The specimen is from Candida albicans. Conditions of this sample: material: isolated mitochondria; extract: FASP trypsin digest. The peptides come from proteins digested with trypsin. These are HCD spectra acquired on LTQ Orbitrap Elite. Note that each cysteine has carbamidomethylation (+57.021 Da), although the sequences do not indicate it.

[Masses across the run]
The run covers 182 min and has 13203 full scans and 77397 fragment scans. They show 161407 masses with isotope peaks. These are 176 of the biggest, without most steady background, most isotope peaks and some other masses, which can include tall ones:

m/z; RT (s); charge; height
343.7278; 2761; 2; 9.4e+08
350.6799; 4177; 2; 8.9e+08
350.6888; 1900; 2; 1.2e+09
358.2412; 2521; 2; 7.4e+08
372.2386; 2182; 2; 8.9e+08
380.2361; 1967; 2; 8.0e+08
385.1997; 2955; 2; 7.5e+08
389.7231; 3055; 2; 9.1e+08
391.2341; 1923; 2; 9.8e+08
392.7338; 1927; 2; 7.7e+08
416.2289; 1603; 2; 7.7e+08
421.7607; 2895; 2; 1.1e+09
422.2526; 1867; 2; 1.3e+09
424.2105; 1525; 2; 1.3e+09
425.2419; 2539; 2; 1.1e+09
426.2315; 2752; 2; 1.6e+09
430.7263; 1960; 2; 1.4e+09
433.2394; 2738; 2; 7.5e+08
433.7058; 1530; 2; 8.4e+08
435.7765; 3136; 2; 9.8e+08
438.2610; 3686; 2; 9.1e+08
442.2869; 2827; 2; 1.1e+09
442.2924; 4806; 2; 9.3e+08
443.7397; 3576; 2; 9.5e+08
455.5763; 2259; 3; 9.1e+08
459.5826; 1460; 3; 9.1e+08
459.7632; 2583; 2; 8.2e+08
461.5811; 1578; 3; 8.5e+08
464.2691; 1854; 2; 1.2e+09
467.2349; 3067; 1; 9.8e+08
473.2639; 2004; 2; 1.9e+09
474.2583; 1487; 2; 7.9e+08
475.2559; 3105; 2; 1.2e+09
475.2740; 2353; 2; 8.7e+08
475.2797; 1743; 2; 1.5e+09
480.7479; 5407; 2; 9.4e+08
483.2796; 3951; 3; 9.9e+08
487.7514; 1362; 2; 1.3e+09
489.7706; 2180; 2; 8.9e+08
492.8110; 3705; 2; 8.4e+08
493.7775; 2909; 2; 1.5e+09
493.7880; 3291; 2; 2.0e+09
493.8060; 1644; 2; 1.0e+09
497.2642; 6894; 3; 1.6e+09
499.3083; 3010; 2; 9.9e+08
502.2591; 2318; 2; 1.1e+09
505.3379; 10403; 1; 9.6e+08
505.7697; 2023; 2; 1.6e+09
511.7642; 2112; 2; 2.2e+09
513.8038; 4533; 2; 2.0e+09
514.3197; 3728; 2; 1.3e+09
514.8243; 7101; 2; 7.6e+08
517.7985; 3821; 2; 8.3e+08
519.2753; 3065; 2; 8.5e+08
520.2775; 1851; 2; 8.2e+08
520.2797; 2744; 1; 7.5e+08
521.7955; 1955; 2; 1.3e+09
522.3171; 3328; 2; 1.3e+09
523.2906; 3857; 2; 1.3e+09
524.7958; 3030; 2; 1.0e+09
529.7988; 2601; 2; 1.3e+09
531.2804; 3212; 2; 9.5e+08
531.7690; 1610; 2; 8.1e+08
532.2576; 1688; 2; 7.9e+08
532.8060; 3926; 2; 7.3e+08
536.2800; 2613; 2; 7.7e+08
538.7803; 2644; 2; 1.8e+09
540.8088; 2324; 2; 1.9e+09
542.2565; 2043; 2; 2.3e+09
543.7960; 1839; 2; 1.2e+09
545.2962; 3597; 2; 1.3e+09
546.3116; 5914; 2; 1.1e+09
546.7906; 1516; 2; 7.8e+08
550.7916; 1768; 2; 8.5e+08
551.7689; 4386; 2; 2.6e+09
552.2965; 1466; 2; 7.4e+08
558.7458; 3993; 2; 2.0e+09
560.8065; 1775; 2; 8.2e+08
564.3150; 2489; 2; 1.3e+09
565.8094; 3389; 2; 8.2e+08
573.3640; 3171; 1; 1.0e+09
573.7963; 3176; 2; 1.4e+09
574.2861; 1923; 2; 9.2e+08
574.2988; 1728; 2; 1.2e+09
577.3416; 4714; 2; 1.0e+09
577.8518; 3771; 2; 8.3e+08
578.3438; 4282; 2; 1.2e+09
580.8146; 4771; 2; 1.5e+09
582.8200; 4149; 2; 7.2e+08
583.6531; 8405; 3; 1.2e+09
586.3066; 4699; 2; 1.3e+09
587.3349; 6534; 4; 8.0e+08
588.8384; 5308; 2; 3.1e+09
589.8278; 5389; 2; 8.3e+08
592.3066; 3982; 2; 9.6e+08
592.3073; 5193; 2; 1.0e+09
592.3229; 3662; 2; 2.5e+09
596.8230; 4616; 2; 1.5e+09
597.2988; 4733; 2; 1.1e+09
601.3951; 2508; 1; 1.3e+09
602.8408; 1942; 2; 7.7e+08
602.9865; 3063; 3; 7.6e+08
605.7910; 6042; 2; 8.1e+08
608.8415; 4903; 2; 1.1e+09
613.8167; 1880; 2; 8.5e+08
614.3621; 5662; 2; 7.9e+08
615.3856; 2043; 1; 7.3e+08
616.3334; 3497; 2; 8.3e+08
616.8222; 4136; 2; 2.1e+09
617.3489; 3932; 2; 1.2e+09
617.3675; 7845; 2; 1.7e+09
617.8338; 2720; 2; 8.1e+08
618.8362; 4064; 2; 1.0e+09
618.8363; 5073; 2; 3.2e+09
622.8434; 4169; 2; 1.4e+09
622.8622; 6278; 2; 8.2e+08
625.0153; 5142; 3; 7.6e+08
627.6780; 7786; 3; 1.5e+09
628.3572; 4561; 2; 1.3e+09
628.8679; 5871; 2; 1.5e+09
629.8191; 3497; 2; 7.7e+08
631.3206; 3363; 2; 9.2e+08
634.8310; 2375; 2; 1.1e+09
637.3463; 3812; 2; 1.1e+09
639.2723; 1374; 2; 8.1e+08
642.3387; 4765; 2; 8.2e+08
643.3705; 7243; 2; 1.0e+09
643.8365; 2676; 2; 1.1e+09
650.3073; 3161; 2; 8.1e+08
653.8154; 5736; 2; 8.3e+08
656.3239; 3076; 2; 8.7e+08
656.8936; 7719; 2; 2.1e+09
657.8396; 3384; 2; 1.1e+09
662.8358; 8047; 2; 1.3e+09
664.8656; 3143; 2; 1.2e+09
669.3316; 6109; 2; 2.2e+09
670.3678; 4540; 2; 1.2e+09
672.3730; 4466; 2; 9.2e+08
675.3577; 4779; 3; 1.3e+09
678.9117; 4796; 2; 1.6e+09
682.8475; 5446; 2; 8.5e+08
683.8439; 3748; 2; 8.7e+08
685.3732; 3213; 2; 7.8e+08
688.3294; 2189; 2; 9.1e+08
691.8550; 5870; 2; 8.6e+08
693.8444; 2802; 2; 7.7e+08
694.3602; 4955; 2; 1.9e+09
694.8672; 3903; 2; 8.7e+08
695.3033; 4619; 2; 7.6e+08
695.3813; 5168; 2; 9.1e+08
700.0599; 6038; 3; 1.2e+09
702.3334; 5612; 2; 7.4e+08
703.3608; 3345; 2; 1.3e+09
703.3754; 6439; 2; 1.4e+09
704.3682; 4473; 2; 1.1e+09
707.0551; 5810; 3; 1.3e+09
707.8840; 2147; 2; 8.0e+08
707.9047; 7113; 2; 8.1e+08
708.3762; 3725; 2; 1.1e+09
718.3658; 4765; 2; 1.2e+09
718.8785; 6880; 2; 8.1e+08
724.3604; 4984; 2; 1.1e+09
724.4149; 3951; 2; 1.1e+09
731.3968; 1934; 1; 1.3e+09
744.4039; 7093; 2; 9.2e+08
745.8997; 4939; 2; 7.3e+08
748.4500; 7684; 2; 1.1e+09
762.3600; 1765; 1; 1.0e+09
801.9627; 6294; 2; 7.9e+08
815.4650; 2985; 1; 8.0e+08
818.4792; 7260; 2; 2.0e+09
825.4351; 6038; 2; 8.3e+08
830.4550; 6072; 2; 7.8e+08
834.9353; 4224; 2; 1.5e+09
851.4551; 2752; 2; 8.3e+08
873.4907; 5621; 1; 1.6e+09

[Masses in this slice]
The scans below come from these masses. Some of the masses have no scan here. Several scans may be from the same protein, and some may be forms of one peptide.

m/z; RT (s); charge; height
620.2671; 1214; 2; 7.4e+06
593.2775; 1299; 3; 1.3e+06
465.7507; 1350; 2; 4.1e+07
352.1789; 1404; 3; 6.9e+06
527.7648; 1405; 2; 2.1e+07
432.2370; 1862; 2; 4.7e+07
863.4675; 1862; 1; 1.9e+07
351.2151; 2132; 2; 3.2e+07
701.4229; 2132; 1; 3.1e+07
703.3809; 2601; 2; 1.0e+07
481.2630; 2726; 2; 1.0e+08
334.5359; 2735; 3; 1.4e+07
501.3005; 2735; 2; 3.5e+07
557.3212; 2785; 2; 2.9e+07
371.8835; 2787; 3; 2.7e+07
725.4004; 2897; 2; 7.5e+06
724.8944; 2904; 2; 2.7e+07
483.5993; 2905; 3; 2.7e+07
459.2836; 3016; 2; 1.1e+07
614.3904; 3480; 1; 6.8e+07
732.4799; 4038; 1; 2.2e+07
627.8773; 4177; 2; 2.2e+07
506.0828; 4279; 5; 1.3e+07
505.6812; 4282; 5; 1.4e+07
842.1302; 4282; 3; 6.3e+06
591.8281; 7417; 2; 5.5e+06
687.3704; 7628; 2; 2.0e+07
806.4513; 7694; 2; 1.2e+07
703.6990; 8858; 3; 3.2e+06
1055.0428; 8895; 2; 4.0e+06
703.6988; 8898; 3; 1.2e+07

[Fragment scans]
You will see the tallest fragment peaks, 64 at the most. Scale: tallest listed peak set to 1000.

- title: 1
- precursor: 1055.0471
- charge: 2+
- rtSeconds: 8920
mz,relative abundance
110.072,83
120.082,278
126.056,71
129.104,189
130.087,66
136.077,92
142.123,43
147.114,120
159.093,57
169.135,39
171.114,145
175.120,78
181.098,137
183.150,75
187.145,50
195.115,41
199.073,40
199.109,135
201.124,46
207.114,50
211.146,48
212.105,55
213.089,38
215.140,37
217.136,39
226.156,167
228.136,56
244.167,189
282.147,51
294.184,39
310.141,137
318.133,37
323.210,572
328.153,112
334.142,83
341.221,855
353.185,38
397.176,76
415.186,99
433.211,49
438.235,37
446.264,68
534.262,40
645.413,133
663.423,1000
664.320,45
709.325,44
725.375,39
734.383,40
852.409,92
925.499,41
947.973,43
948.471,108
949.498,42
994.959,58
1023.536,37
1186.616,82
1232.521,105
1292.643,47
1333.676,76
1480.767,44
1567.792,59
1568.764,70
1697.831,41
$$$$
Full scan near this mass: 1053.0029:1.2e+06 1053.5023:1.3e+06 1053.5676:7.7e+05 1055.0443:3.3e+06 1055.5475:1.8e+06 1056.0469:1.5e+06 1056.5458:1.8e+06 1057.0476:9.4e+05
Proposed peptide: LTPTESFFNFFDPPKPPK, probability 99%
Source protein: Nucleosome assembly protein 1 (NAP1, Q5AAI8)
Annotation:
| m/z | ion |
|---|---|
| 120.082 | imm F |
| 129.104 | y(1)-H2O |
| 130.087 | y(1)-NH3 |
| 147.114 | y(1) |
| 171.114 | internal TP-CO |
| 181.098 | internal TP-H2O |
| 187.145 | a(2) |
| 195.115 | internal PP |
| 199.109 | internal TP |
| 213.089 | internal DP |
| 215.140 | b(2) |
| 226.156 | y(2)-H2O |
| 244.167 | y(2) |
| 294.184 | b(3)-H2O |
| 310.141 | internal DPP |
| 318.133 | internal TES |
| 323.210 | y(3)-H2O |
| 328.153 | internal PTE |
| 341.221 | y(3) |
| 415.186 | internal PTES |
| 438.235 | internal DPPK |
| 663.423 | y(6) |
| 709.325 | internal PTESFF |
| 925.499 | y(8) |
| 947.973 | y(16)^2+ |
| 1186.616 | y(10) |
| 1333.676 | y(11) |
| 1480.767 | y(12) |
| 1567.792 | y(13) |

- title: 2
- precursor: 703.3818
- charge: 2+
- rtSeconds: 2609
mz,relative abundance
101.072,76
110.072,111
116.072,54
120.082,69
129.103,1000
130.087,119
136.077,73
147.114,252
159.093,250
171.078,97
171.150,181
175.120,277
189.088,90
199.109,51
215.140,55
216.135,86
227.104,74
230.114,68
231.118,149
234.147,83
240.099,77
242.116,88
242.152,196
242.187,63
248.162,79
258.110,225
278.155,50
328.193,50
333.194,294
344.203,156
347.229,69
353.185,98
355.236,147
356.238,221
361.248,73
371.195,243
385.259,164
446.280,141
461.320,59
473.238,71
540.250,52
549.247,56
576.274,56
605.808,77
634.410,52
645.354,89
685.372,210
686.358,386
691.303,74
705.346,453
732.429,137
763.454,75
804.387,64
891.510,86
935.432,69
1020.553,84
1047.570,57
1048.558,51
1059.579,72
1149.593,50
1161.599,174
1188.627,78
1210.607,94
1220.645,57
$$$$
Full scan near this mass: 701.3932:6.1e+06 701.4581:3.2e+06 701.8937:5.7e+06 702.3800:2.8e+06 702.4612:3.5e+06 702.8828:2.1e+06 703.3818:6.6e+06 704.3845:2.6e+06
Proposed peptide: SKENNVTITIER selected as M+2, probability 70%
Source protein: Nucleosome assembly protein 1 (NAP1, Q5AAI8), if the peptide is right
Annotation:
| m/z | ion |
|---|---|
| 175.120 | y(1) |
| 199.109 | b(2)-NH3 |
| 216.135 | b(2) |
| 732.429 | y(6) |
| 1059.579 | y(9) |
| 1188.627 | y(10) |

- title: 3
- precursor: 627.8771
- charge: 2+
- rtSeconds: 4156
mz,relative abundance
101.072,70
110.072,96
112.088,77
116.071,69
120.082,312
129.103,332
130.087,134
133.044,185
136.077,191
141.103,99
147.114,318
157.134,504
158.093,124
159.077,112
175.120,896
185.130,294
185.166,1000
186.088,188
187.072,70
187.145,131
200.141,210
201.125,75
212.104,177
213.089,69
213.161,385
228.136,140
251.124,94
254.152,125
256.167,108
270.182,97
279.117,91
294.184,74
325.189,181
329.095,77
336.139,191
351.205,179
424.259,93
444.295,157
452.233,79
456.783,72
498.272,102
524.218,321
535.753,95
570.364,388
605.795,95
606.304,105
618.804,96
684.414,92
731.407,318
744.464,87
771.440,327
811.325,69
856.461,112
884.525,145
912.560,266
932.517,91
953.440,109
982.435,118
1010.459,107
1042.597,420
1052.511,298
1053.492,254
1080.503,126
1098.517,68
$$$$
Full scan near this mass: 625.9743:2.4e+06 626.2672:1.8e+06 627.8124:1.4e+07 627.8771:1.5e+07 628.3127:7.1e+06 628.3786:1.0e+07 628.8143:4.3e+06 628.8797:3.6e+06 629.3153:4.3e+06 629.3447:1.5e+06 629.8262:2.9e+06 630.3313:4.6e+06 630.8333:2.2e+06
Proposed peptide: VLGTLSNPNLVK, probability 99%
Source protein: Succinate-semialdehyde dehydrogenase (UGA2, Q59T88)
Annotation:
| m/z | ion |
|---|---|
| 129.103 | y(1)-H2O |
| 130.087 | y(1)-NH3 |
| 147.114 | y(1) |
| 185.166 | a(2) |
| 213.161 | b(2) |
| 270.182 | b(3) |
| 325.189 | internal PNL |
| 424.259 | internal PNLV |
| 570.364 | y(5) |
| 684.414 | y(6) |
| 771.440 | y(7) |
| 884.525 | y(8) |
| 1042.597 | y(10) |

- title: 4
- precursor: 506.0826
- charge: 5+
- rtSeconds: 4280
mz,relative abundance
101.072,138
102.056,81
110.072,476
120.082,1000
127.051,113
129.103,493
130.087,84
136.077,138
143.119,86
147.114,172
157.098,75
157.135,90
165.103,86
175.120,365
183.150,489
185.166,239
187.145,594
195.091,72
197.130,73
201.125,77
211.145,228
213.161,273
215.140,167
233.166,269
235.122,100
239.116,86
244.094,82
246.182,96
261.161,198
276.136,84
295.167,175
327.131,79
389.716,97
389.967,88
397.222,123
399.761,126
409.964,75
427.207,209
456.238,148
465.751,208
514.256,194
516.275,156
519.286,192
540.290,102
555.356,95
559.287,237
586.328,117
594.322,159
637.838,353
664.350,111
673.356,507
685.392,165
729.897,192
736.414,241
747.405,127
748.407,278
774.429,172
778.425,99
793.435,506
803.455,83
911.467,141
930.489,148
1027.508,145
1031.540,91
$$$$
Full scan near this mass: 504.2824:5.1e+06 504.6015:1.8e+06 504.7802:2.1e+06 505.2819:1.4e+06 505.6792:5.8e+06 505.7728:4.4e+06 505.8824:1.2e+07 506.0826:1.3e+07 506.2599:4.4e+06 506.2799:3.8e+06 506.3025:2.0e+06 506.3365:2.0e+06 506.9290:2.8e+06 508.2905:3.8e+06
Proposed peptide: LKNETVLGNPLASGVTHGPVIHDR selected as M+2, probability 98%
Source protein: Succinate-semialdehyde dehydrogenase (UGA2, Q59T88)
Annotation:
| m/z | ion |
|---|---|
| 102.056 | imm E |
| 110.072 | imm H |
| 175.120 | y(1) |
| 397.222 | y(7)^2+ |
| 427.207 | y(3) |
| 465.751 | y(8)^2+ |
| 516.275 | y(9)^2+ |
| 519.286 | y(15)^3+ |
| 540.290 | y(4) |
| 586.328 | b(5) |
| 594.322 | y(11)^2+ |
| 637.838 | y(12)^2+ |
| 664.350 | y(13)-H2O^2+ |
| 673.356 | y(13)^2+ |
| 685.392 | b(6) |
| 729.897 | y(14)^2+ |
| 736.414 | y(6) |
| 778.425 | y(15)^2+ |
| 793.435 | y(7) |
| 930.489 | y(8) |
| 1031.540 | y(9) |

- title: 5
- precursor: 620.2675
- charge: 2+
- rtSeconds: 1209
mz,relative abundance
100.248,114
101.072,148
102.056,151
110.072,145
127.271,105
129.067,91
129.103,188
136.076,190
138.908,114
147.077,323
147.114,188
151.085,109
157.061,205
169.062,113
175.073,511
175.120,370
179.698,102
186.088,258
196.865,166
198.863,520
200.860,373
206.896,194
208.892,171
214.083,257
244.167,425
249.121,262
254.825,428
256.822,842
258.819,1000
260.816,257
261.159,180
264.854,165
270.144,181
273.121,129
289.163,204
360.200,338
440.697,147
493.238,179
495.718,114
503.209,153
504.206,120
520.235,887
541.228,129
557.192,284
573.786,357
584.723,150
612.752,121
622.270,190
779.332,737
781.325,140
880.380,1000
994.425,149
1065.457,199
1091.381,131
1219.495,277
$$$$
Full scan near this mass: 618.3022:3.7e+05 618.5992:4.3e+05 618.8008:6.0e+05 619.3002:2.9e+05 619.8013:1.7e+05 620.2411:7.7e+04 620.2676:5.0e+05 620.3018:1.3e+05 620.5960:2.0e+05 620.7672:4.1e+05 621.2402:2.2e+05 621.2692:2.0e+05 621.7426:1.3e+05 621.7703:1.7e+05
Proposed peptide: SSGQTCVCANR, probability 99%
Source protein: Succinate-semialdehyde dehydrogenase (UGA2, Q59T88)
Annotation:
| m/z | ion |
|---|---|
| 101.072 | imm Q |
| 147.077 | a(2) |
| 157.061 | b(2)-H2O |
| 175.073 | b(2) |
| 175.120 | y(1) |
| 214.083 | b(3)-H2O |
| 273.121 | internal SGQ |
| 289.163 | y(2) |
| 360.200 | y(3) |
| 440.697 | y(7)^2+ |
| 495.718 | y(8)-H2O^2+ |
| 503.209 | y(4)-NH3 |
| 520.235 | y(4) |
| 779.332 | y(6) |
| 880.380 | y(7) |
| 1065.457 | y(9) |

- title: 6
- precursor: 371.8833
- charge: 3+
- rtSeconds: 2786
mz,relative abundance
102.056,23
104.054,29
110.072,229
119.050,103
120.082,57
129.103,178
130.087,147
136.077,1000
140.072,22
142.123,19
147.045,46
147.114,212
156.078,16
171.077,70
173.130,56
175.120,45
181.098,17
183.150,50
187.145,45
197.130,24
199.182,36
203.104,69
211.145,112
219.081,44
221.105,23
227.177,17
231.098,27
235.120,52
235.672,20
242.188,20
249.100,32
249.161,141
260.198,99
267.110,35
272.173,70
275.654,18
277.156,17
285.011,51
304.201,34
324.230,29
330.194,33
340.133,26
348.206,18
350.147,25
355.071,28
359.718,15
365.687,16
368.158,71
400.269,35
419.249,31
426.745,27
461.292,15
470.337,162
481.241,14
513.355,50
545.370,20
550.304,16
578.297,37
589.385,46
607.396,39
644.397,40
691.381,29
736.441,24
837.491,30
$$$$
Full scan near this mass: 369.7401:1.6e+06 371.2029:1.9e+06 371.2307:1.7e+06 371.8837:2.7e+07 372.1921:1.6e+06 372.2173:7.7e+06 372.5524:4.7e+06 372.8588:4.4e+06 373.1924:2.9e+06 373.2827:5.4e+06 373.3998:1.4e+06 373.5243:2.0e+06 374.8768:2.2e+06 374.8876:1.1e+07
Proposed peptide: YLTEHPLIK, probability 99%
Source protein: Succinate-semialdehyde dehydrogenase (UGA2, Q59T88)
Annotation:
| m/z | ion |
|---|---|
| 102.056 | imm E |
| 110.072 | imm H |
| 129.103 | y(1)-H2O |
| 130.087 | y(1)-NH3 |
| 136.077 | imm Y |
| 147.114 | y(1) |
| 183.150 | internal PL-CO |
| 187.145 | y(3)^2+ |
| 199.182 | internal LI-CO |
| 203.104 | internal TE-CO |
| 211.145 | internal PL |
| 227.177 | internal LI |
| 231.098 | internal TE |
| 235.120 | internal HP |
| 235.672 | y(4)^2+ |
| 242.188 | y(2)-H2O |
| 249.100 | internal EH-H2O |
| 249.161 | a(2) |
| 260.198 | y(2) |
| 267.110 | internal EH |
| 277.156 | b(2) |
| 304.201 | y(5)^2+ |
| 324.230 | internal PLI |
| 348.206 | internal HPL |
| 350.147 | internal TEH-H2O |
| 359.718 | y(6)-H2O^2+ |
| 368.158 | internal TEH |
| 419.249 | y(7)^2+ |
| 461.292 | internal HPLI |
| 470.337 | y(4) |
| 481.241 | internal LTEH |
| 607.396 | y(5) |
| 736.441 | y(6) |
| 837.491 | y(7) |

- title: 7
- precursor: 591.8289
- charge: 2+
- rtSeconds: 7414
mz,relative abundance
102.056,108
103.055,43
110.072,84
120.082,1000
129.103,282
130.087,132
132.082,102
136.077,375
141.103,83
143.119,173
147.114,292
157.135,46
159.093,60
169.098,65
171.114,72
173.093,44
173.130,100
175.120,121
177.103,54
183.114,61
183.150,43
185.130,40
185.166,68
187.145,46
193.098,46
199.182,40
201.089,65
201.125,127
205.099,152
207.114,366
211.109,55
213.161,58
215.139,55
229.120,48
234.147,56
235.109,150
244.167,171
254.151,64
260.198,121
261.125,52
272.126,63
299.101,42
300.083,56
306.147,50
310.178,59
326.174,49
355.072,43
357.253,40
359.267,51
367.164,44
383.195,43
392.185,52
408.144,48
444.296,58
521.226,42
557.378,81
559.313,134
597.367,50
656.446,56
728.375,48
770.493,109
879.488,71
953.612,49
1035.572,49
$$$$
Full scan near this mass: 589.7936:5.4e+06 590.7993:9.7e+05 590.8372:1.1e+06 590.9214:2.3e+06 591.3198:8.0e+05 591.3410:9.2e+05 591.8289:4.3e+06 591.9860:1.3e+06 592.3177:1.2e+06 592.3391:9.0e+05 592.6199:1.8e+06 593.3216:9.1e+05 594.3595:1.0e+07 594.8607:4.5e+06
Proposed peptide: FGVEDYLVIK, probability 99%
Source protein: Succinate-semialdehyde dehydrogenase (UGA2, Q59T88)
Annotation:
| m/z | ion |
|---|---|
| 102.056 | imm E |
| 120.082 | imm F |
| 129.103 | y(1)-H2O |
| 130.087 | y(1)-NH3 |
| 136.077 | imm Y |
| 147.114 | y(1) |
| 177.103 | a(2) |
| 205.099 | b(2) |
| 260.198 | y(2) |
| 359.267 | y(3) |
| 392.185 | internal DYL |
| 408.144 | internal EDY |
| 521.226 | internal EDYL |
| 879.488 | y(7) |
| 1035.572 | y(9) |

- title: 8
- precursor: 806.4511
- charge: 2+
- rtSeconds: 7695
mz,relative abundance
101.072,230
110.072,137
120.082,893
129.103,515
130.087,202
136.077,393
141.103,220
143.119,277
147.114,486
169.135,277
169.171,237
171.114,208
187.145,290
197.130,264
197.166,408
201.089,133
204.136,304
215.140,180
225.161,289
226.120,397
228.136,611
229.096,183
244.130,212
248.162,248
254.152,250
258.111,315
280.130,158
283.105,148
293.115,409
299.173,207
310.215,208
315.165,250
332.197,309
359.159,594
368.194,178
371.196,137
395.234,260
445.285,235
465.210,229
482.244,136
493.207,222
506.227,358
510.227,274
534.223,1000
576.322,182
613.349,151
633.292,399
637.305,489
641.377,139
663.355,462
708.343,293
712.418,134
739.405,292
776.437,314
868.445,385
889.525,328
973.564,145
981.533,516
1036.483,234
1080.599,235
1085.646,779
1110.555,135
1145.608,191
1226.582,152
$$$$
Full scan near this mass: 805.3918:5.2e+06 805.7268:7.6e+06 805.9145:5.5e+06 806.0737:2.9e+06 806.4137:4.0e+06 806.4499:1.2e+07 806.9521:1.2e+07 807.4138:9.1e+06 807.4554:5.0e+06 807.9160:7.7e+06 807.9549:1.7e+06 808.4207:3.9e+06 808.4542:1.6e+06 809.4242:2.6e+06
Proposed peptide: GGLANNPVLLSMIQGK, probability 99%
Source protein: Nucleosome assembly protein 1 (NAP1, Q5AAI8)
Annotation:
| m/z | ion |
|---|---|
| 101.072 | imm Q |
| 129.103 | y(1)-H2O |
| 130.087 | y(1)-NH3 |
| 147.114 | y(1) |
| 204.136 | y(2) |
| 228.136 | b(3) |
| 299.173 | b(4) |
| 310.215 | internal PVL |
| 315.165 | y(3)-NH3 |
| 332.197 | y(3) |
| 445.285 | y(4) |
| 576.322 | y(5) |
| 641.377 | internal PVLLSM |
| 663.355 | y(6) |
| 776.437 | y(7) |
| 889.525 | y(8) |
| 1085.646 | y(10) |

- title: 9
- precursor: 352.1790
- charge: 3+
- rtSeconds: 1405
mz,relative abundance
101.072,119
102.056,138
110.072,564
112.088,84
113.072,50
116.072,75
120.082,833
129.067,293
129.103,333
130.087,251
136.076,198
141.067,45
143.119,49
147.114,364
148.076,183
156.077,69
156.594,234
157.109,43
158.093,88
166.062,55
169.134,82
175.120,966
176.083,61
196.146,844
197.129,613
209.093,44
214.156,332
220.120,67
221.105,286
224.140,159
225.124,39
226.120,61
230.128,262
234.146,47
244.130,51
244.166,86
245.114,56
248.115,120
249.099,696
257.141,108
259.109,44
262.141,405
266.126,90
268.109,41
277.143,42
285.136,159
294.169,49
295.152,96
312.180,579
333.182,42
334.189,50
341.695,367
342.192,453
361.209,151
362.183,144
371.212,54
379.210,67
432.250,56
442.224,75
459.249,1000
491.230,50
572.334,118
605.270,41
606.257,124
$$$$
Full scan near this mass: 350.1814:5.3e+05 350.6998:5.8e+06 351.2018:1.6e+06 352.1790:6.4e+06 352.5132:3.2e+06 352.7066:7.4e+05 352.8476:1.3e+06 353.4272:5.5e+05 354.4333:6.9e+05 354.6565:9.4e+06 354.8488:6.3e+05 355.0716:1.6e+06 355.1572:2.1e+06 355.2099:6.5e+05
Proposed peptide: QHIEDAVDK, probability 99%
Source protein: Succinate-semialdehyde dehydrogenase (UGA2, Q59T88)
Annotation:
| m/z | ion |
|---|---|
| 101.072 | a(1) |
| 102.056 | imm E |
| 110.072 | imm H |
| 129.103 | y(1)-H2O |
| 130.087 | y(1)-NH3 |
| 147.114 | y(1) |
| 244.130 | y(2)-H2O |
| 245.114 | y(2)-NH3 |
| 248.115 | b(2)-H2O |
| 249.099 | b(2)-NH3 |
| 262.141 | y(2) |
| 266.126 | b(2) |
| 361.209 | y(3) |
| 362.183 | b(3)-NH3 |
| 379.210 | b(3) |
| 432.250 | y(4) |
| 491.230 | b(4)-NH3 |
| 605.270 | b(5)-H2O |
| 606.257 | b(5)-NH3 |

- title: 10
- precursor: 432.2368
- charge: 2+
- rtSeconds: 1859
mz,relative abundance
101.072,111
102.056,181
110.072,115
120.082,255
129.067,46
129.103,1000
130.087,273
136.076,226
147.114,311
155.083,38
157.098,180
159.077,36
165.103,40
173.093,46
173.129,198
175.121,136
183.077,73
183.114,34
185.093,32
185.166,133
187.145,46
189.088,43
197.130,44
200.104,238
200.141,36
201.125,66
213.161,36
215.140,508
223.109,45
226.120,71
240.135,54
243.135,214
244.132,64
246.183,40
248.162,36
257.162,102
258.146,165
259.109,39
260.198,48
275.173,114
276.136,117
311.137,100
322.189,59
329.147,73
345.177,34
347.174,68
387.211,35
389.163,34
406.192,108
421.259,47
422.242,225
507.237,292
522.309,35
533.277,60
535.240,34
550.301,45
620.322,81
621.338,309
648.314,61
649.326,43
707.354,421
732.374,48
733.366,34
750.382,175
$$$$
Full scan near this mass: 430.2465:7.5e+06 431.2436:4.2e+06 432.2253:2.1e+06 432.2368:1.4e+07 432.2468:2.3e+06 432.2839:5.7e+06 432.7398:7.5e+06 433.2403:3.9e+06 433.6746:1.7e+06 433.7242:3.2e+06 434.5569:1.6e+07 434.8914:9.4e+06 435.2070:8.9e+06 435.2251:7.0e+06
Proposed peptide: LEAQFQK, probability 99%
Source protein: Nucleosome assembly protein 1 (NAP1, Q5AAI8)
Annotation:
| m/z | ion |
|---|---|
| 101.072 | imm Q |
| 102.056 | imm E |
| 120.082 | imm F |
| 129.103 | y(1)-H2O |
| 130.087 | y(1)-NH3 |
| 147.114 | y(1) |
| 215.140 | a(2) |
| 243.135 | b(2) |
| 257.162 | y(2)-H2O |
| 258.146 | y(2)-NH3 |
| 275.173 | y(2) |
| 311.137 | internal EAQ-H2O |
| 329.147 | internal EAQ |
| 347.174 | internal AQF |
| 422.242 | y(3) |
| 533.277 | y(4)-NH3 |
| 550.301 | y(4) |
| 621.338 | y(5) |
| 732.374 | y(6)-H2O |
| 750.382 | y(6) |

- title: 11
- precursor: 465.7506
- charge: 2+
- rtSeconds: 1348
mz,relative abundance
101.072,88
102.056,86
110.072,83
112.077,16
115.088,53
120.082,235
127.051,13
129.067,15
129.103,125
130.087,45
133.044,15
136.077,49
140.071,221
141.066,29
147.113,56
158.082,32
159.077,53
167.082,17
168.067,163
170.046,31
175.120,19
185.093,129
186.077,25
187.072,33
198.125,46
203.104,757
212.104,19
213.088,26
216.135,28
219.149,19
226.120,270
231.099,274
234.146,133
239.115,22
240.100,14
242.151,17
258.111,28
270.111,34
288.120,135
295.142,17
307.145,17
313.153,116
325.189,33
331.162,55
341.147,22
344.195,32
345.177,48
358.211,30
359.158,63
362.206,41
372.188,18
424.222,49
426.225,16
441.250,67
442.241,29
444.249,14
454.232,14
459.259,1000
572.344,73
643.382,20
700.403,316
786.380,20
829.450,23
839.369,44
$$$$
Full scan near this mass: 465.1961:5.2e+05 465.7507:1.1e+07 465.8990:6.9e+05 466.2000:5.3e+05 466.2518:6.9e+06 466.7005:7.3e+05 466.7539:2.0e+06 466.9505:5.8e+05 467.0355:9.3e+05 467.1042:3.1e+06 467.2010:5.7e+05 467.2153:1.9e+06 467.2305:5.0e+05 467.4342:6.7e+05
Proposed peptide: TEQPINTK, probability 55%; alternatively TEQIPNTK, probability 40%
Source protein: Nucleosome assembly protein 1 (NAP1, Q5AAI8), if the peptide is right
Annotation under the best match:
| m/z | ion |
|---|---|
| 101.072 | imm Q |
| 102.056 | imm E |
| 129.103 | y(1)-H2O |
| 130.087 | y(1)-NH3 |
| 147.113 | y(1) |
| 203.104 | a(2) |
| 213.088 | b(2)-H2O |
| 231.099 | b(2) |
| 325.189 | internal PIN |
| 331.162 | a(3) |
| 341.147 | b(3)-H2O |
| 344.195 | y(3)-H2O |
| 345.177 | y(3)-NH3 |
| 359.158 | b(3) |
| 362.206 | y(3) |
| 572.344 | y(5) |
| 700.403 | y(6) |
| 829.450 | y(7) |

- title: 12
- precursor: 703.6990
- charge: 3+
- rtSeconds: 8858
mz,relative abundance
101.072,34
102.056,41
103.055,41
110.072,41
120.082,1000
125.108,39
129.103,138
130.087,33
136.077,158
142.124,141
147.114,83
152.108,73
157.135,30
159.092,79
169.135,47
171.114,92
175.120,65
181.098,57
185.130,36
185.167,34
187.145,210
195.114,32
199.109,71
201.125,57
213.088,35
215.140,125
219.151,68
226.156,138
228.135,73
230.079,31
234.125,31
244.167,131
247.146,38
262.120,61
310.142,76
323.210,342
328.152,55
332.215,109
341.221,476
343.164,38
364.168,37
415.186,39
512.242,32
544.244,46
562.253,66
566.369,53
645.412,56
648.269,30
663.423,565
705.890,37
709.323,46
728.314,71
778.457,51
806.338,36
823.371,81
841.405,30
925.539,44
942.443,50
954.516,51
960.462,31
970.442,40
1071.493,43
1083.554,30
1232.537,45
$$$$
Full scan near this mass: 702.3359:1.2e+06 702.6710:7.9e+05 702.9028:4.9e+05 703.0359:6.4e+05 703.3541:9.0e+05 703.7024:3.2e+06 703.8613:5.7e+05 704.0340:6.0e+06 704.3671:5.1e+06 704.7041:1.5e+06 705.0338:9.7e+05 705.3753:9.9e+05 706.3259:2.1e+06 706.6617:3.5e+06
The same neutral mass as scan 1, in a different charge state. Shared peaks include that scan's b(2), y(1), y(2), y(3) and y(6).
Proposed peptide: LTPTESFFNFFDPPKPPK, probability 90%
Source protein: Nucleosome assembly protein 1 (NAP1, Q5AAI8)
Annotation:
| m/z | ion |
|---|---|
| 102.056 | imm E |
| 120.082 | imm F |
| 129.103 | y(1)-H2O |
| 130.087 | y(1)-NH3 |
| 147.114 | y(1) |
| 171.114 | y(3)^2+ |
| 181.098 | internal TP-H2O |
| 187.145 | a(2) |
| 195.114 | internal PP |
| 199.109 | internal TP |
| 213.088 | internal DP |
| 215.140 | b(2) |
| 226.156 | y(2)-H2O |
| 234.125 | internal FN-CO |
| 244.167 | y(2) |
| 262.120 | internal FN |
| 310.142 | internal DPP |
| 323.210 | y(3)-H2O |
| 328.152 | internal PTE |
| 332.215 | y(6)^2+ |
| 341.221 | y(3) |
| 415.186 | internal PTES |
| 562.253 | internal PTESF |
| 566.369 | y(5) |
| 663.423 | y(6) |
| 709.323 | internal PTESFF |
| 778.457 | y(7) |

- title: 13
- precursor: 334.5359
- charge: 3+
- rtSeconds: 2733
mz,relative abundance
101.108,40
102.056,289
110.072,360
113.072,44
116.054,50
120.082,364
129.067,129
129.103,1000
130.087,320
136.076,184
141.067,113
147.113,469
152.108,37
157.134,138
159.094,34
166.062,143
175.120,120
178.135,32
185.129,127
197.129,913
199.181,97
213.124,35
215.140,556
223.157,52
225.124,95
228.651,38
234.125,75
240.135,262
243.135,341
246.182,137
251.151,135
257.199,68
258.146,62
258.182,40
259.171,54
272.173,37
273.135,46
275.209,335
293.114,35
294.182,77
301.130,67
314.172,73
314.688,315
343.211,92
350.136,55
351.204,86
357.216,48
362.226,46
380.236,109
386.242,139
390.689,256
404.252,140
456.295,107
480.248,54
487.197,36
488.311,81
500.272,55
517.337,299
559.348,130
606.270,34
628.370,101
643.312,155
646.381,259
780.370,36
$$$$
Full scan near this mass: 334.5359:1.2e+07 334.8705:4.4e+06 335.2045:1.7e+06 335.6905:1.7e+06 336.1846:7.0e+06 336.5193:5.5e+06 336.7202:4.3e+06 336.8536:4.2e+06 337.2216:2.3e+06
Proposed peptide: ELLELEKK, probability 99%
Source protein: Nucleosome assembly protein 1 (NAP1, Q5AAI8)
Annotation:
| m/z | ion |
|---|---|
| 101.108 | imm K |
| 102.056 | a(1) |
| 129.103 | y(1)-H2O |
| 130.087 | y(1)-NH3 |
| 147.113 | y(1) |
| 215.140 | a(2) |
| 225.124 | b(2)-H2O |
| 243.135 | b(2) |
| 257.199 | y(2)-H2O |
| 258.182 | y(2)-NH3 |
| 259.171 | y(4)^2+ |
| 275.209 | y(2) |
| 314.688 | y(5)-H2O^2+ |
| 380.236 | y(6)^2+ |
| 386.242 | y(3)-H2O |
| 404.252 | y(3) |
| 500.272 | internal ELEK |
| 517.337 | y(4) |
| 628.370 | y(5)-H2O |
| 646.381 | y(5) |

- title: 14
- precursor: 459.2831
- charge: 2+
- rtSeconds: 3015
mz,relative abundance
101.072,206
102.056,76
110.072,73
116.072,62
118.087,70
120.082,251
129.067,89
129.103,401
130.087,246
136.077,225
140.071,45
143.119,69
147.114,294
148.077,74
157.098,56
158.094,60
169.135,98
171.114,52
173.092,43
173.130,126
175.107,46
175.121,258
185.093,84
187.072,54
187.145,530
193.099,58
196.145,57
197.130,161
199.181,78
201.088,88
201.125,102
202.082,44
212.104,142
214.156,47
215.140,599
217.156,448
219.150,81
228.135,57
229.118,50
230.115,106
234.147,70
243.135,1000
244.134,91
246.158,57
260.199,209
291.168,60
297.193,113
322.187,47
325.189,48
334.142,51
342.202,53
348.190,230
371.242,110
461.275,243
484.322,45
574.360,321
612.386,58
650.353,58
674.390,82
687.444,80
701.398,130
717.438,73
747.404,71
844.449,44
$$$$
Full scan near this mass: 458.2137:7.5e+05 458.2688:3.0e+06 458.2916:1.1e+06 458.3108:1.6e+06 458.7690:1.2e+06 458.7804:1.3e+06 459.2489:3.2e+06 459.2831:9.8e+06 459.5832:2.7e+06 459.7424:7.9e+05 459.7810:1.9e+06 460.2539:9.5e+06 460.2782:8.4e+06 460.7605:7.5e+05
Proposed peptide: GATILLGGSK selected as M+1, probability 99%
Source protein: Succinate-semialdehyde dehydrogenase (UGA2, Q59T88)
Annotation:
| m/z | ion |
|---|---|
| 101.072 | a(2) |
| 129.067 | b(2) |
| 129.103 | y(1)-H2O |
| 130.087 | y(1)-NH3 |
| 147.114 | y(1) |
| 202.082 | internal GGS |
| 212.104 | b(3)-H2O |
| 228.135 | internal LGG |
| 230.115 | b(3) |
| 234.147 | y(2) |
| 291.168 | y(3) |
| 325.189 | b(4)-H2O |
| 348.190 | y(4) |
| 461.275 | y(5) |
| 574.360 | y(6) |
| 687.444 | y(7) |

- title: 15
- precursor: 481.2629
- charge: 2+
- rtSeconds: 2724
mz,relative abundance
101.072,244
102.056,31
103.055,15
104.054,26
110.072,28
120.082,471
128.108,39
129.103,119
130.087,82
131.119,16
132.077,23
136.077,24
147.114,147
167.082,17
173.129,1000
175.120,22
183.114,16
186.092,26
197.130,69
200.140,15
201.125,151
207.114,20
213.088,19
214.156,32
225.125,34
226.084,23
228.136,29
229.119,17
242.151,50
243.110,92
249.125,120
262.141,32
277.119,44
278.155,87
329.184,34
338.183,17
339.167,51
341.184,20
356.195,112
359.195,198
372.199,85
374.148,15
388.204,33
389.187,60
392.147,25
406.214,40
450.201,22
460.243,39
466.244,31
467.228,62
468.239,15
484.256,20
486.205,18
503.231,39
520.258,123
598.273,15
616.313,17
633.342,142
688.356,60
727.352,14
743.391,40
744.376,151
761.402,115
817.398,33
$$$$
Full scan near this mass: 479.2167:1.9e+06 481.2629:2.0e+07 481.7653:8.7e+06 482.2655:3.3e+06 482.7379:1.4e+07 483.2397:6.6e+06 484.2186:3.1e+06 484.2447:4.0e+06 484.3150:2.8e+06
Proposed peptide: SLQLNQMK, probability 99%
Source protein: Nucleosome assembly protein 1 (NAP1, Q5AAI8)
Annotation:
| m/z | ion |
|---|---|
| 101.072 | imm Q |
| 104.054 | imm M |
| 129.103 | y(1)-H2O |
| 130.087 | y(1)-NH3 |
| 147.114 | y(1) |
| 173.129 | a(2) |
| 183.114 | b(2)-H2O |
| 200.140 | internal LN-CO |
| 201.125 | b(2) |
| 214.156 | internal LQ-CO |
| 228.136 | internal LN |
| 242.151 | internal LQ |
| 243.110 | internal NQ |
| 278.155 | y(2) |
| 329.184 | b(3) |
| 356.195 | internal QLN |
| 374.148 | internal NQM |
| 388.204 | y(3)-H2O |
| 389.187 | y(3)-NH3 |
| 406.214 | y(3) |
| 484.256 | internal QLNQ |
| 503.231 | y(4)-NH3 |
| 520.258 | y(4) |
| 616.313 | y(5)-NH3 |
| 633.342 | y(5) |
| 744.376 | y(6)-NH3 |
| 761.402 | y(6) |

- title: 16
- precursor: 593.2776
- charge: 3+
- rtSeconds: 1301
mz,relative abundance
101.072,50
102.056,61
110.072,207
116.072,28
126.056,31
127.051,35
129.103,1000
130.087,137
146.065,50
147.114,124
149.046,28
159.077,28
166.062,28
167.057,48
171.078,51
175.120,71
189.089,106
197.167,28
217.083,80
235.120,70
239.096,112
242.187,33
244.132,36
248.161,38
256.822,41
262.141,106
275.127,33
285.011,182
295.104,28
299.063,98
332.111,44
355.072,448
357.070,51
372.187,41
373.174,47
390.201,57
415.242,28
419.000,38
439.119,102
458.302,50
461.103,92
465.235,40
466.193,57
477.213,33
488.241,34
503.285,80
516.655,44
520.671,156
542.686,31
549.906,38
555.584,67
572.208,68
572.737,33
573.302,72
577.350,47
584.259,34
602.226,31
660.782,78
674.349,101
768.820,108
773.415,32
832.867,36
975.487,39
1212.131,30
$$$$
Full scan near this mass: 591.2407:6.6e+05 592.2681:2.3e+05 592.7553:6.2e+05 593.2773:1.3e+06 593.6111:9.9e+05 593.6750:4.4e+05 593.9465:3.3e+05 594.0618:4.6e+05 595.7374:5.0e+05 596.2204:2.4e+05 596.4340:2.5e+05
Proposed peptide: IKSEDDDNDDKLQDK, probability 99%
Source protein: Nucleosome assembly protein 1 (NAP1, Q5AAI8)
Annotation:
| m/z | ion |
|---|---|
| 101.072 | imm Q |
| 102.056 | imm E |
| 129.103 | y(1)-H2O |
| 130.087 | y(1)-NH3 |
| 147.114 | y(1) |
| 242.187 | b(2) |
| 244.132 | y(2)-H2O |
| 262.141 | y(2) |
| 372.187 | y(3)-H2O |
| 373.174 | y(3)-NH3 |
| 390.201 | y(3) |
| 488.241 | y(8)^2+ |
| 503.285 | y(4) |
| 555.584 | y(14)^3+ |
| 660.782 | y(11)^2+ |
| 768.820 | y(13)^2+ |
| 832.867 | y(14)^2+ |
| 975.487 | y(8) |

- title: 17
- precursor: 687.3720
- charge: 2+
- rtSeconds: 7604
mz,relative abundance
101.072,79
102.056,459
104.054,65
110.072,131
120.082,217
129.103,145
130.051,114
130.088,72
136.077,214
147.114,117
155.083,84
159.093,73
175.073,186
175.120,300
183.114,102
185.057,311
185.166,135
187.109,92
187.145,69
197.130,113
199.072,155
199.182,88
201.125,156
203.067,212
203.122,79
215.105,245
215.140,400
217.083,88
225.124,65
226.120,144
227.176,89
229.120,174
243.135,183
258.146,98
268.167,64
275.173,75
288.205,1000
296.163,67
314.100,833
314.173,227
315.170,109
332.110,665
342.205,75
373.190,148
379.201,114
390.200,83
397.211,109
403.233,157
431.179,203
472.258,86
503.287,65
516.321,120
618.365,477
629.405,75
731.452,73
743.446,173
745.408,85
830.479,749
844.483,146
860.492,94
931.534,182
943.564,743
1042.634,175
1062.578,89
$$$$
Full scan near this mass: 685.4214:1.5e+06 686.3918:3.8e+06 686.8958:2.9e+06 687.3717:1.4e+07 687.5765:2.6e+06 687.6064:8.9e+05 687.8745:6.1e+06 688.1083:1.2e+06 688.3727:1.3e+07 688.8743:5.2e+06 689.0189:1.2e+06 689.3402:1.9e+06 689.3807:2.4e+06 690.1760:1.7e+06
Proposed peptide: DSEVLSNLIDIR, probability 99%
Source protein: Nucleosome assembly protein 1 (NAP1, Q5AAI8)
Annotation:
| m/z | ion |
|---|---|
| 102.056 | imm E |
| 175.073 | a(2) |
| 175.120 | y(1) |
| 183.114 | internal LS-H2O |
| 185.057 | b(2)-H2O |
| 199.072 | internal SE-H2O |
| 199.182 | internal LI-CO |
| 201.125 | internal LS |
| 203.067 | b(2) |
| 217.083 | internal SE |
| 227.176 | internal LI |
| 229.120 | internal EV |
| 288.205 | y(2) |
| 314.100 | b(3)-H2O |
| 315.170 | internal LSN |
| 332.110 | b(3) |
| 342.205 | internal EVL |
| 403.233 | y(3) |
| 431.179 | b(4) |
| 516.321 | y(4) |
| 629.405 | y(5) |
| 743.446 | y(6) |
| 830.479 | y(7) |
| 943.564 | y(8) |
| 1042.634 | y(9) |
Likely co-fragmented peptide: ELATIVEIIDQK (2+), giving y(1) 147.114, b(2) 243.135, y(2) 275.173, b(3) 314.173, y(3) 390.200, y(4) 503.287, y(7) 844.483

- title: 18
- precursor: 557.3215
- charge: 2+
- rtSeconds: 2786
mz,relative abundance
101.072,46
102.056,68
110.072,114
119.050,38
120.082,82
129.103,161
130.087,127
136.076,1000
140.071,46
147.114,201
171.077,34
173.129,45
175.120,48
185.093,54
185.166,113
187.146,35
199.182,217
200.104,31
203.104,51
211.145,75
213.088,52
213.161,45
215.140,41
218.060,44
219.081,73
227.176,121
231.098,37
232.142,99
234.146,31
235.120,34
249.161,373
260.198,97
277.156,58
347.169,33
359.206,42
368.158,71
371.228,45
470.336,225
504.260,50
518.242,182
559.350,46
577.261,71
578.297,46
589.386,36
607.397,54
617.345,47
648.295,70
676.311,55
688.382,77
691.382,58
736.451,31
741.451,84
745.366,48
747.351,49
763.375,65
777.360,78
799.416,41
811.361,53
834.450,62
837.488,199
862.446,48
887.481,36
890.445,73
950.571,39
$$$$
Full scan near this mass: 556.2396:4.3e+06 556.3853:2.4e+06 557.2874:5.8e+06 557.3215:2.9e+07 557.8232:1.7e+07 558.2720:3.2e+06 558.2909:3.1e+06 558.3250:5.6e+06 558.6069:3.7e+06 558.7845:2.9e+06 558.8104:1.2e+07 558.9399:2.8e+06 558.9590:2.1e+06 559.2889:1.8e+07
The same neutral mass as scan 6, in a different charge state and at about the same time. Shared peaks include that scan's b(2), y(1), y(2), y(4), y(5) and y(7).
Proposed peptide: YLTEHPLIK, probability 99%
Source protein: Succinate-semialdehyde dehydrogenase (UGA2, Q59T88)
Annotation:
| m/z | ion |
|---|---|
| 102.056 | imm E |
| 110.072 | imm H |
| 129.103 | y(1)-H2O |
| 130.087 | y(1)-NH3 |
| 136.076 | imm Y |
| 147.114 | y(1) |
| 187.146 | internal LT-CO |
| 199.182 | internal LI-CO |
| 203.104 | internal TE-CO |
| 211.145 | internal PL |
| 213.088 | internal TE-H2O |
| 215.140 | internal LT |
| 227.176 | internal LI |
| 231.098 | internal TE |
| 235.120 | internal HP |
| 249.161 | a(2) |
| 260.198 | y(2) |
| 277.156 | b(2) |
| 368.158 | internal TEH |
| 470.336 | y(4) |
| 607.397 | y(5) |
| 837.488 | y(7) |
| 950.571 | y(8) |

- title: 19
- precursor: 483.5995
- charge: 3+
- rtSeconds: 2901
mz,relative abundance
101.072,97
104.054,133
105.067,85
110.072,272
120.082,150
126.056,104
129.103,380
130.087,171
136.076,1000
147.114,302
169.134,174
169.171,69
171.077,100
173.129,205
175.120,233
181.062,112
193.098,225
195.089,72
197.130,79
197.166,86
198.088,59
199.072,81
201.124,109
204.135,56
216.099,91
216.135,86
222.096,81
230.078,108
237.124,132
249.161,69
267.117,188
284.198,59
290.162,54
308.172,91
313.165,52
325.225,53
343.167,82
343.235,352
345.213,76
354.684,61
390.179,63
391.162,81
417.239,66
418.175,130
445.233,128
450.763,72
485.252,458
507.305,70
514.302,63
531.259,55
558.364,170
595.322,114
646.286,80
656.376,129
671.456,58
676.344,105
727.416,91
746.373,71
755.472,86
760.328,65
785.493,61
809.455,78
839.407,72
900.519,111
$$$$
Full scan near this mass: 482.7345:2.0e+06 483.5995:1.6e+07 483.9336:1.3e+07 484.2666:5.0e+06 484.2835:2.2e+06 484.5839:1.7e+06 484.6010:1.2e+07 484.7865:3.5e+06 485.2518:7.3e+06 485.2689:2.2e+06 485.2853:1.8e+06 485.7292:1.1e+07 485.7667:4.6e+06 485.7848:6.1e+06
Proposed peptide: QSGYIDNLSKPVK, probability 99%
Source protein: Nucleosome assembly protein 1 (NAP1, Q5AAI8)
Annotation:
| m/z | ion |
|---|---|
| 101.072 | a(1) |
| 129.103 | y(1)-H2O |
| 130.087 | y(1)-NH3 |
| 136.076 | imm Y |
| 147.114 | y(1) |
| 198.088 | b(2)-H2O |
| 199.072 | b(2)-NH3 |
| 216.099 | b(2) |
| 325.225 | y(3)-H2O |
| 343.235 | y(3) |
| 418.175 | b(4)-H2O |
| 450.763 | y(8)^2+ |
| 507.305 | y(9)^2+ |
| 531.259 | b(5)-H2O |
| 558.364 | y(5) |
| 646.286 | b(6)-H2O |
| 760.328 | b(7)-H2O |
| 785.493 | y(7) |
| 900.519 | y(8) |

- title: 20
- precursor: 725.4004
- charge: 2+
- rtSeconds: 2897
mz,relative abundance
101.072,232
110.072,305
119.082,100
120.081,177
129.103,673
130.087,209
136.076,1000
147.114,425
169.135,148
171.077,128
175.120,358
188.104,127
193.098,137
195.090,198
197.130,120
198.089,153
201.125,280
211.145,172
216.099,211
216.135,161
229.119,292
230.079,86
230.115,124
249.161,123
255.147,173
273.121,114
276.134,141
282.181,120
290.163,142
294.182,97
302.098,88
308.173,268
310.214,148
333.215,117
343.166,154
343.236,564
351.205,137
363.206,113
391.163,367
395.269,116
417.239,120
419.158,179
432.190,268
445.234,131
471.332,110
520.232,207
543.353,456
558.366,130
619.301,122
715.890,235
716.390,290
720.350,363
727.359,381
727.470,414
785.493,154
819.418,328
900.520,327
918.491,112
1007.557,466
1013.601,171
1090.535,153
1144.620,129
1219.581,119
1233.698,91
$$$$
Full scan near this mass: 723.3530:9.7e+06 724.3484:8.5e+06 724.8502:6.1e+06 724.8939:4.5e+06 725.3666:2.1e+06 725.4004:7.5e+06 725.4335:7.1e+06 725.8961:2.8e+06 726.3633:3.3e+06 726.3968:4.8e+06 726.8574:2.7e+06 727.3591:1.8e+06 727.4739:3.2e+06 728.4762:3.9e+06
Proposed peptide: QSGYIDNLSKPVK selected as M+1, probability 99%
Source protein: Nucleosome assembly protein 1 (NAP1, Q5AAI8)
Annotation:
| m/z | ion |
|---|---|
| 101.072 | a(1) |
| 129.103 | y(1)-H2O |
| 130.087 | y(1)-NH3 |
| 136.076 | imm Y |
| 147.114 | y(1) |
| 188.104 | a(2) |
| 198.089 | b(2)-H2O |
| 216.099 | b(2) |
| 273.121 | b(3) |
| 343.236 | y(3) |
| 419.158 | b(4)-NH3 |
| 471.332 | y(4) |
| 558.366 | y(5) |
| 715.890 | p-H2O^2+ |
| 716.390 | p-H2O^2+ isotope |
| 785.493 | y(7) |
| 900.520 | y(8) |
| 1013.601 | y(9) |
| 1233.698 | y(11) |

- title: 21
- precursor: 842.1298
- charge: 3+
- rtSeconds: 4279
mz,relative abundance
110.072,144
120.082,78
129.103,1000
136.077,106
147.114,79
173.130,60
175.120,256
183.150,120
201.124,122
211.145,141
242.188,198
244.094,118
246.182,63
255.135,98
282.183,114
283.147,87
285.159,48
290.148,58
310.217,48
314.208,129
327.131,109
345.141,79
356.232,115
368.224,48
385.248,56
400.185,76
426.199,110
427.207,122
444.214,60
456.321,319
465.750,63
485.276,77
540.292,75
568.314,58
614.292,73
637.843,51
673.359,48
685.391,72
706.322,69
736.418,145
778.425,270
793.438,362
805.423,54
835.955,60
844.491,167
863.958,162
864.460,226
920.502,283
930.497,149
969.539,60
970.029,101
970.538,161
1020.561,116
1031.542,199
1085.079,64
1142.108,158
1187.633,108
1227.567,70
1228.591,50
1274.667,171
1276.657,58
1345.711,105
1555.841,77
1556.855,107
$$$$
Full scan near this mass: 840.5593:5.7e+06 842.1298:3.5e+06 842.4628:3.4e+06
Proposed peptide: LKNETVLGNPLASGVTHGPVIHDR, probability 99%
Source protein: Succinate-semialdehyde dehydrogenase (UGA2, Q59T88)
Annotation:
| m/z | ion |
|---|---|
| 110.072 | imm H |
| 173.130 | internal TV-CO |
| 175.120 | y(1) |
| 183.150 | internal PL-CO |
| 201.124 | internal TV |
| 211.145 | internal PL |
| 242.188 | b(2) |
| 244.094 | internal NE |
| 282.183 | internal PLA |
| 285.159 | internal LGN |
| 290.148 | y(2) |
| 310.217 | internal PVI |
| 314.208 | internal TVL |
| 327.131 | internal NET-H2O |
| 345.141 | internal NET |
| 356.232 | b(3) |
| 427.207 | y(3) |
| 444.214 | internal NETV |
| 465.750 | y(8)^2+ |
| 485.276 | b(4) |
| 540.292 | y(4) |
| 568.314 | b(5)-H2O |
| 637.843 | y(12)^2+ |
| 673.359 | y(13)^2+ |
| 685.391 | b(6) |
| 736.418 | y(6) |
| 778.425 | y(15)^2+ |
| 793.438 | y(7) |
| 863.958 | y(17)^2+ |
| 864.460 | y(17)^2+ isotope |
| 920.502 | y(18)^2+ |
| 930.497 | y(8) |
| 969.539 | b(9) |
| 970.029 | y(19)^2+ |
| 970.538 | y(19)^2+ isotope |
| 1020.561 | y(20)^2+ |
| 1031.542 | y(9) |
| 1085.079 | y(21)^2+ |
| 1142.108 | y(22)^2+ |
| 1187.633 | y(11) |
| 1274.667 | y(12) |
| 1345.711 | y(13) |
| 1555.841 | y(15) |
| 1556.855 | y(15) isotope |

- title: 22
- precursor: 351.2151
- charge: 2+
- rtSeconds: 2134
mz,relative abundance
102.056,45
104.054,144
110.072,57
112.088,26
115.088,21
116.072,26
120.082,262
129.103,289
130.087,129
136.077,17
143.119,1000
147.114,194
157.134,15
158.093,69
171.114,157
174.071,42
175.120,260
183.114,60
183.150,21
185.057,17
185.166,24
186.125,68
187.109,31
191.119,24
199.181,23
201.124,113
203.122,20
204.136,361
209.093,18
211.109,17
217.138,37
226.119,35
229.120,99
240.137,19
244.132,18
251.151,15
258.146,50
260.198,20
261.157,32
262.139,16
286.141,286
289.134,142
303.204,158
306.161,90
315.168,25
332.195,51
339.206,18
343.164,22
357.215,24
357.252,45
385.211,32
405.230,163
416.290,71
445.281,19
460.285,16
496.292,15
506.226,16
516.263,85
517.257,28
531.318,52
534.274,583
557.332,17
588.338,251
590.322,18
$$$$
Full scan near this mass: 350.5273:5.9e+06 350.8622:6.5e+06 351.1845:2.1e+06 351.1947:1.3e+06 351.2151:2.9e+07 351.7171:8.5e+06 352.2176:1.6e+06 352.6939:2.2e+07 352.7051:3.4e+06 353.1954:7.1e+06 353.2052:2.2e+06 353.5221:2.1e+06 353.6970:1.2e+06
Proposed peptide: LGDLVGK, probability 99%
Source protein: Nucleosome assembly protein 1 (NAP1, Q5AAI8)
Annotation:
| m/z | ion |
|---|---|
| 129.103 | y(1)-H2O |
| 130.087 | y(1)-NH3 |
| 143.119 | a(2) |
| 147.114 | y(1) |
| 171.114 | b(2) |
| 186.125 | y(2)-H2O |
| 187.109 | y(2)-NH3 |
| 201.124 | internal DL-CO |
| 204.136 | y(2) |
| 229.120 | internal DL |
| 258.146 | a(3) |
| 286.141 | b(3) |
| 303.204 | y(3) |
| 385.211 | internal GDLV |
| 416.290 | y(4) |
| 531.318 | y(5) |
| 588.338 | y(6) |

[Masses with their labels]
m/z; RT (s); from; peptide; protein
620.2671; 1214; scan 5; SSGQTCVCANR; UGA2
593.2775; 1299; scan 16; IKSEDDDNDDKLQDK; NAP1
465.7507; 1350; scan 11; TEQPINTK (uncertain); NAP1, if the peptide is right
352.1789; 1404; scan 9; QHIEDAVDK; UGA2
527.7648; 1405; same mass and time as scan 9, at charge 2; QHIEDAVDK; UGA2
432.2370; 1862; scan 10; LEAQFQK; NAP1
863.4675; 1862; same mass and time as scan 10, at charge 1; LEAQFQK; NAP1
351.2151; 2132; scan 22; LGDLVGK; NAP1
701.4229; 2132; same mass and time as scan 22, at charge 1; LGDLVGK; NAP1
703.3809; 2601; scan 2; SKENNVTITIER selected as M+2 (uncertain); NAP1, if the peptide is right
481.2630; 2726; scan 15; SLQLNQMK; NAP1
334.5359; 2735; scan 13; ELLELEKK; NAP1
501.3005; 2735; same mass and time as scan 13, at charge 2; ELLELEKK; NAP1
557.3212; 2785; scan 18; YLTEHPLIK; UGA2
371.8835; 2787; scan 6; YLTEHPLIK; UGA2
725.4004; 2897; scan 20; QSGYIDNLSKPVK selected as M+1; NAP1
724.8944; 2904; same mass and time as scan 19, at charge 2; QSGYIDNLSKPVK; NAP1
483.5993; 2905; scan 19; QSGYIDNLSKPVK; NAP1
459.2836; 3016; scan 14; GATILLGGSK selected as M+1; UGA2
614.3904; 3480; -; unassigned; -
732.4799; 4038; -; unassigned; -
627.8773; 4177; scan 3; VLGTLSNPNLVK; UGA2
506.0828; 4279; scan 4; LKNETVLGNPLASGVTHGPVIHDR selected as M+2; UGA2
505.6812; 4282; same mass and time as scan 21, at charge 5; LKNETVLGNPLASGVTHGPVIHDR; UGA2
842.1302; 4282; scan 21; LKNETVLGNPLASGVTHGPVIHDR; UGA2
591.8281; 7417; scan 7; FGVEDYLVIK; UGA2
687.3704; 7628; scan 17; DSEVLSNLIDIR; NAP1
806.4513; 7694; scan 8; GGLANNPVLLSMIQGK; NAP1
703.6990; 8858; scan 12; LTPTESFFNFFDPPKPPK; NAP1
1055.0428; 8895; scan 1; LTPTESFFNFFDPPKPPK; NAP1
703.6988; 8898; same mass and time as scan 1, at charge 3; LTPTESFFNFFDPPKPPK; NAP1

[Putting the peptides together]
- Scans 1, 8, 10, 12, 13, 15, 16, 17, 19, 20 and 22: 9 peptides of Nucleosome assembly protein 1 (NAP1, Q5AAI8). These scans cover residues 59-94, 102-124, 209-220 and 304-336 of its 435 residues. Scans 2 and 11 may belong here too.
- Scans 3, 4, 5, 6, 7, 9, 14, 18 and 21: 7 peptides of Succinate-semialdehyde dehydrogenase (UGA2, Q59T88). These scans cover residues 16-27, 241-249, 306-316, 335-358, 365-383 and 491-500 of its 509 residues.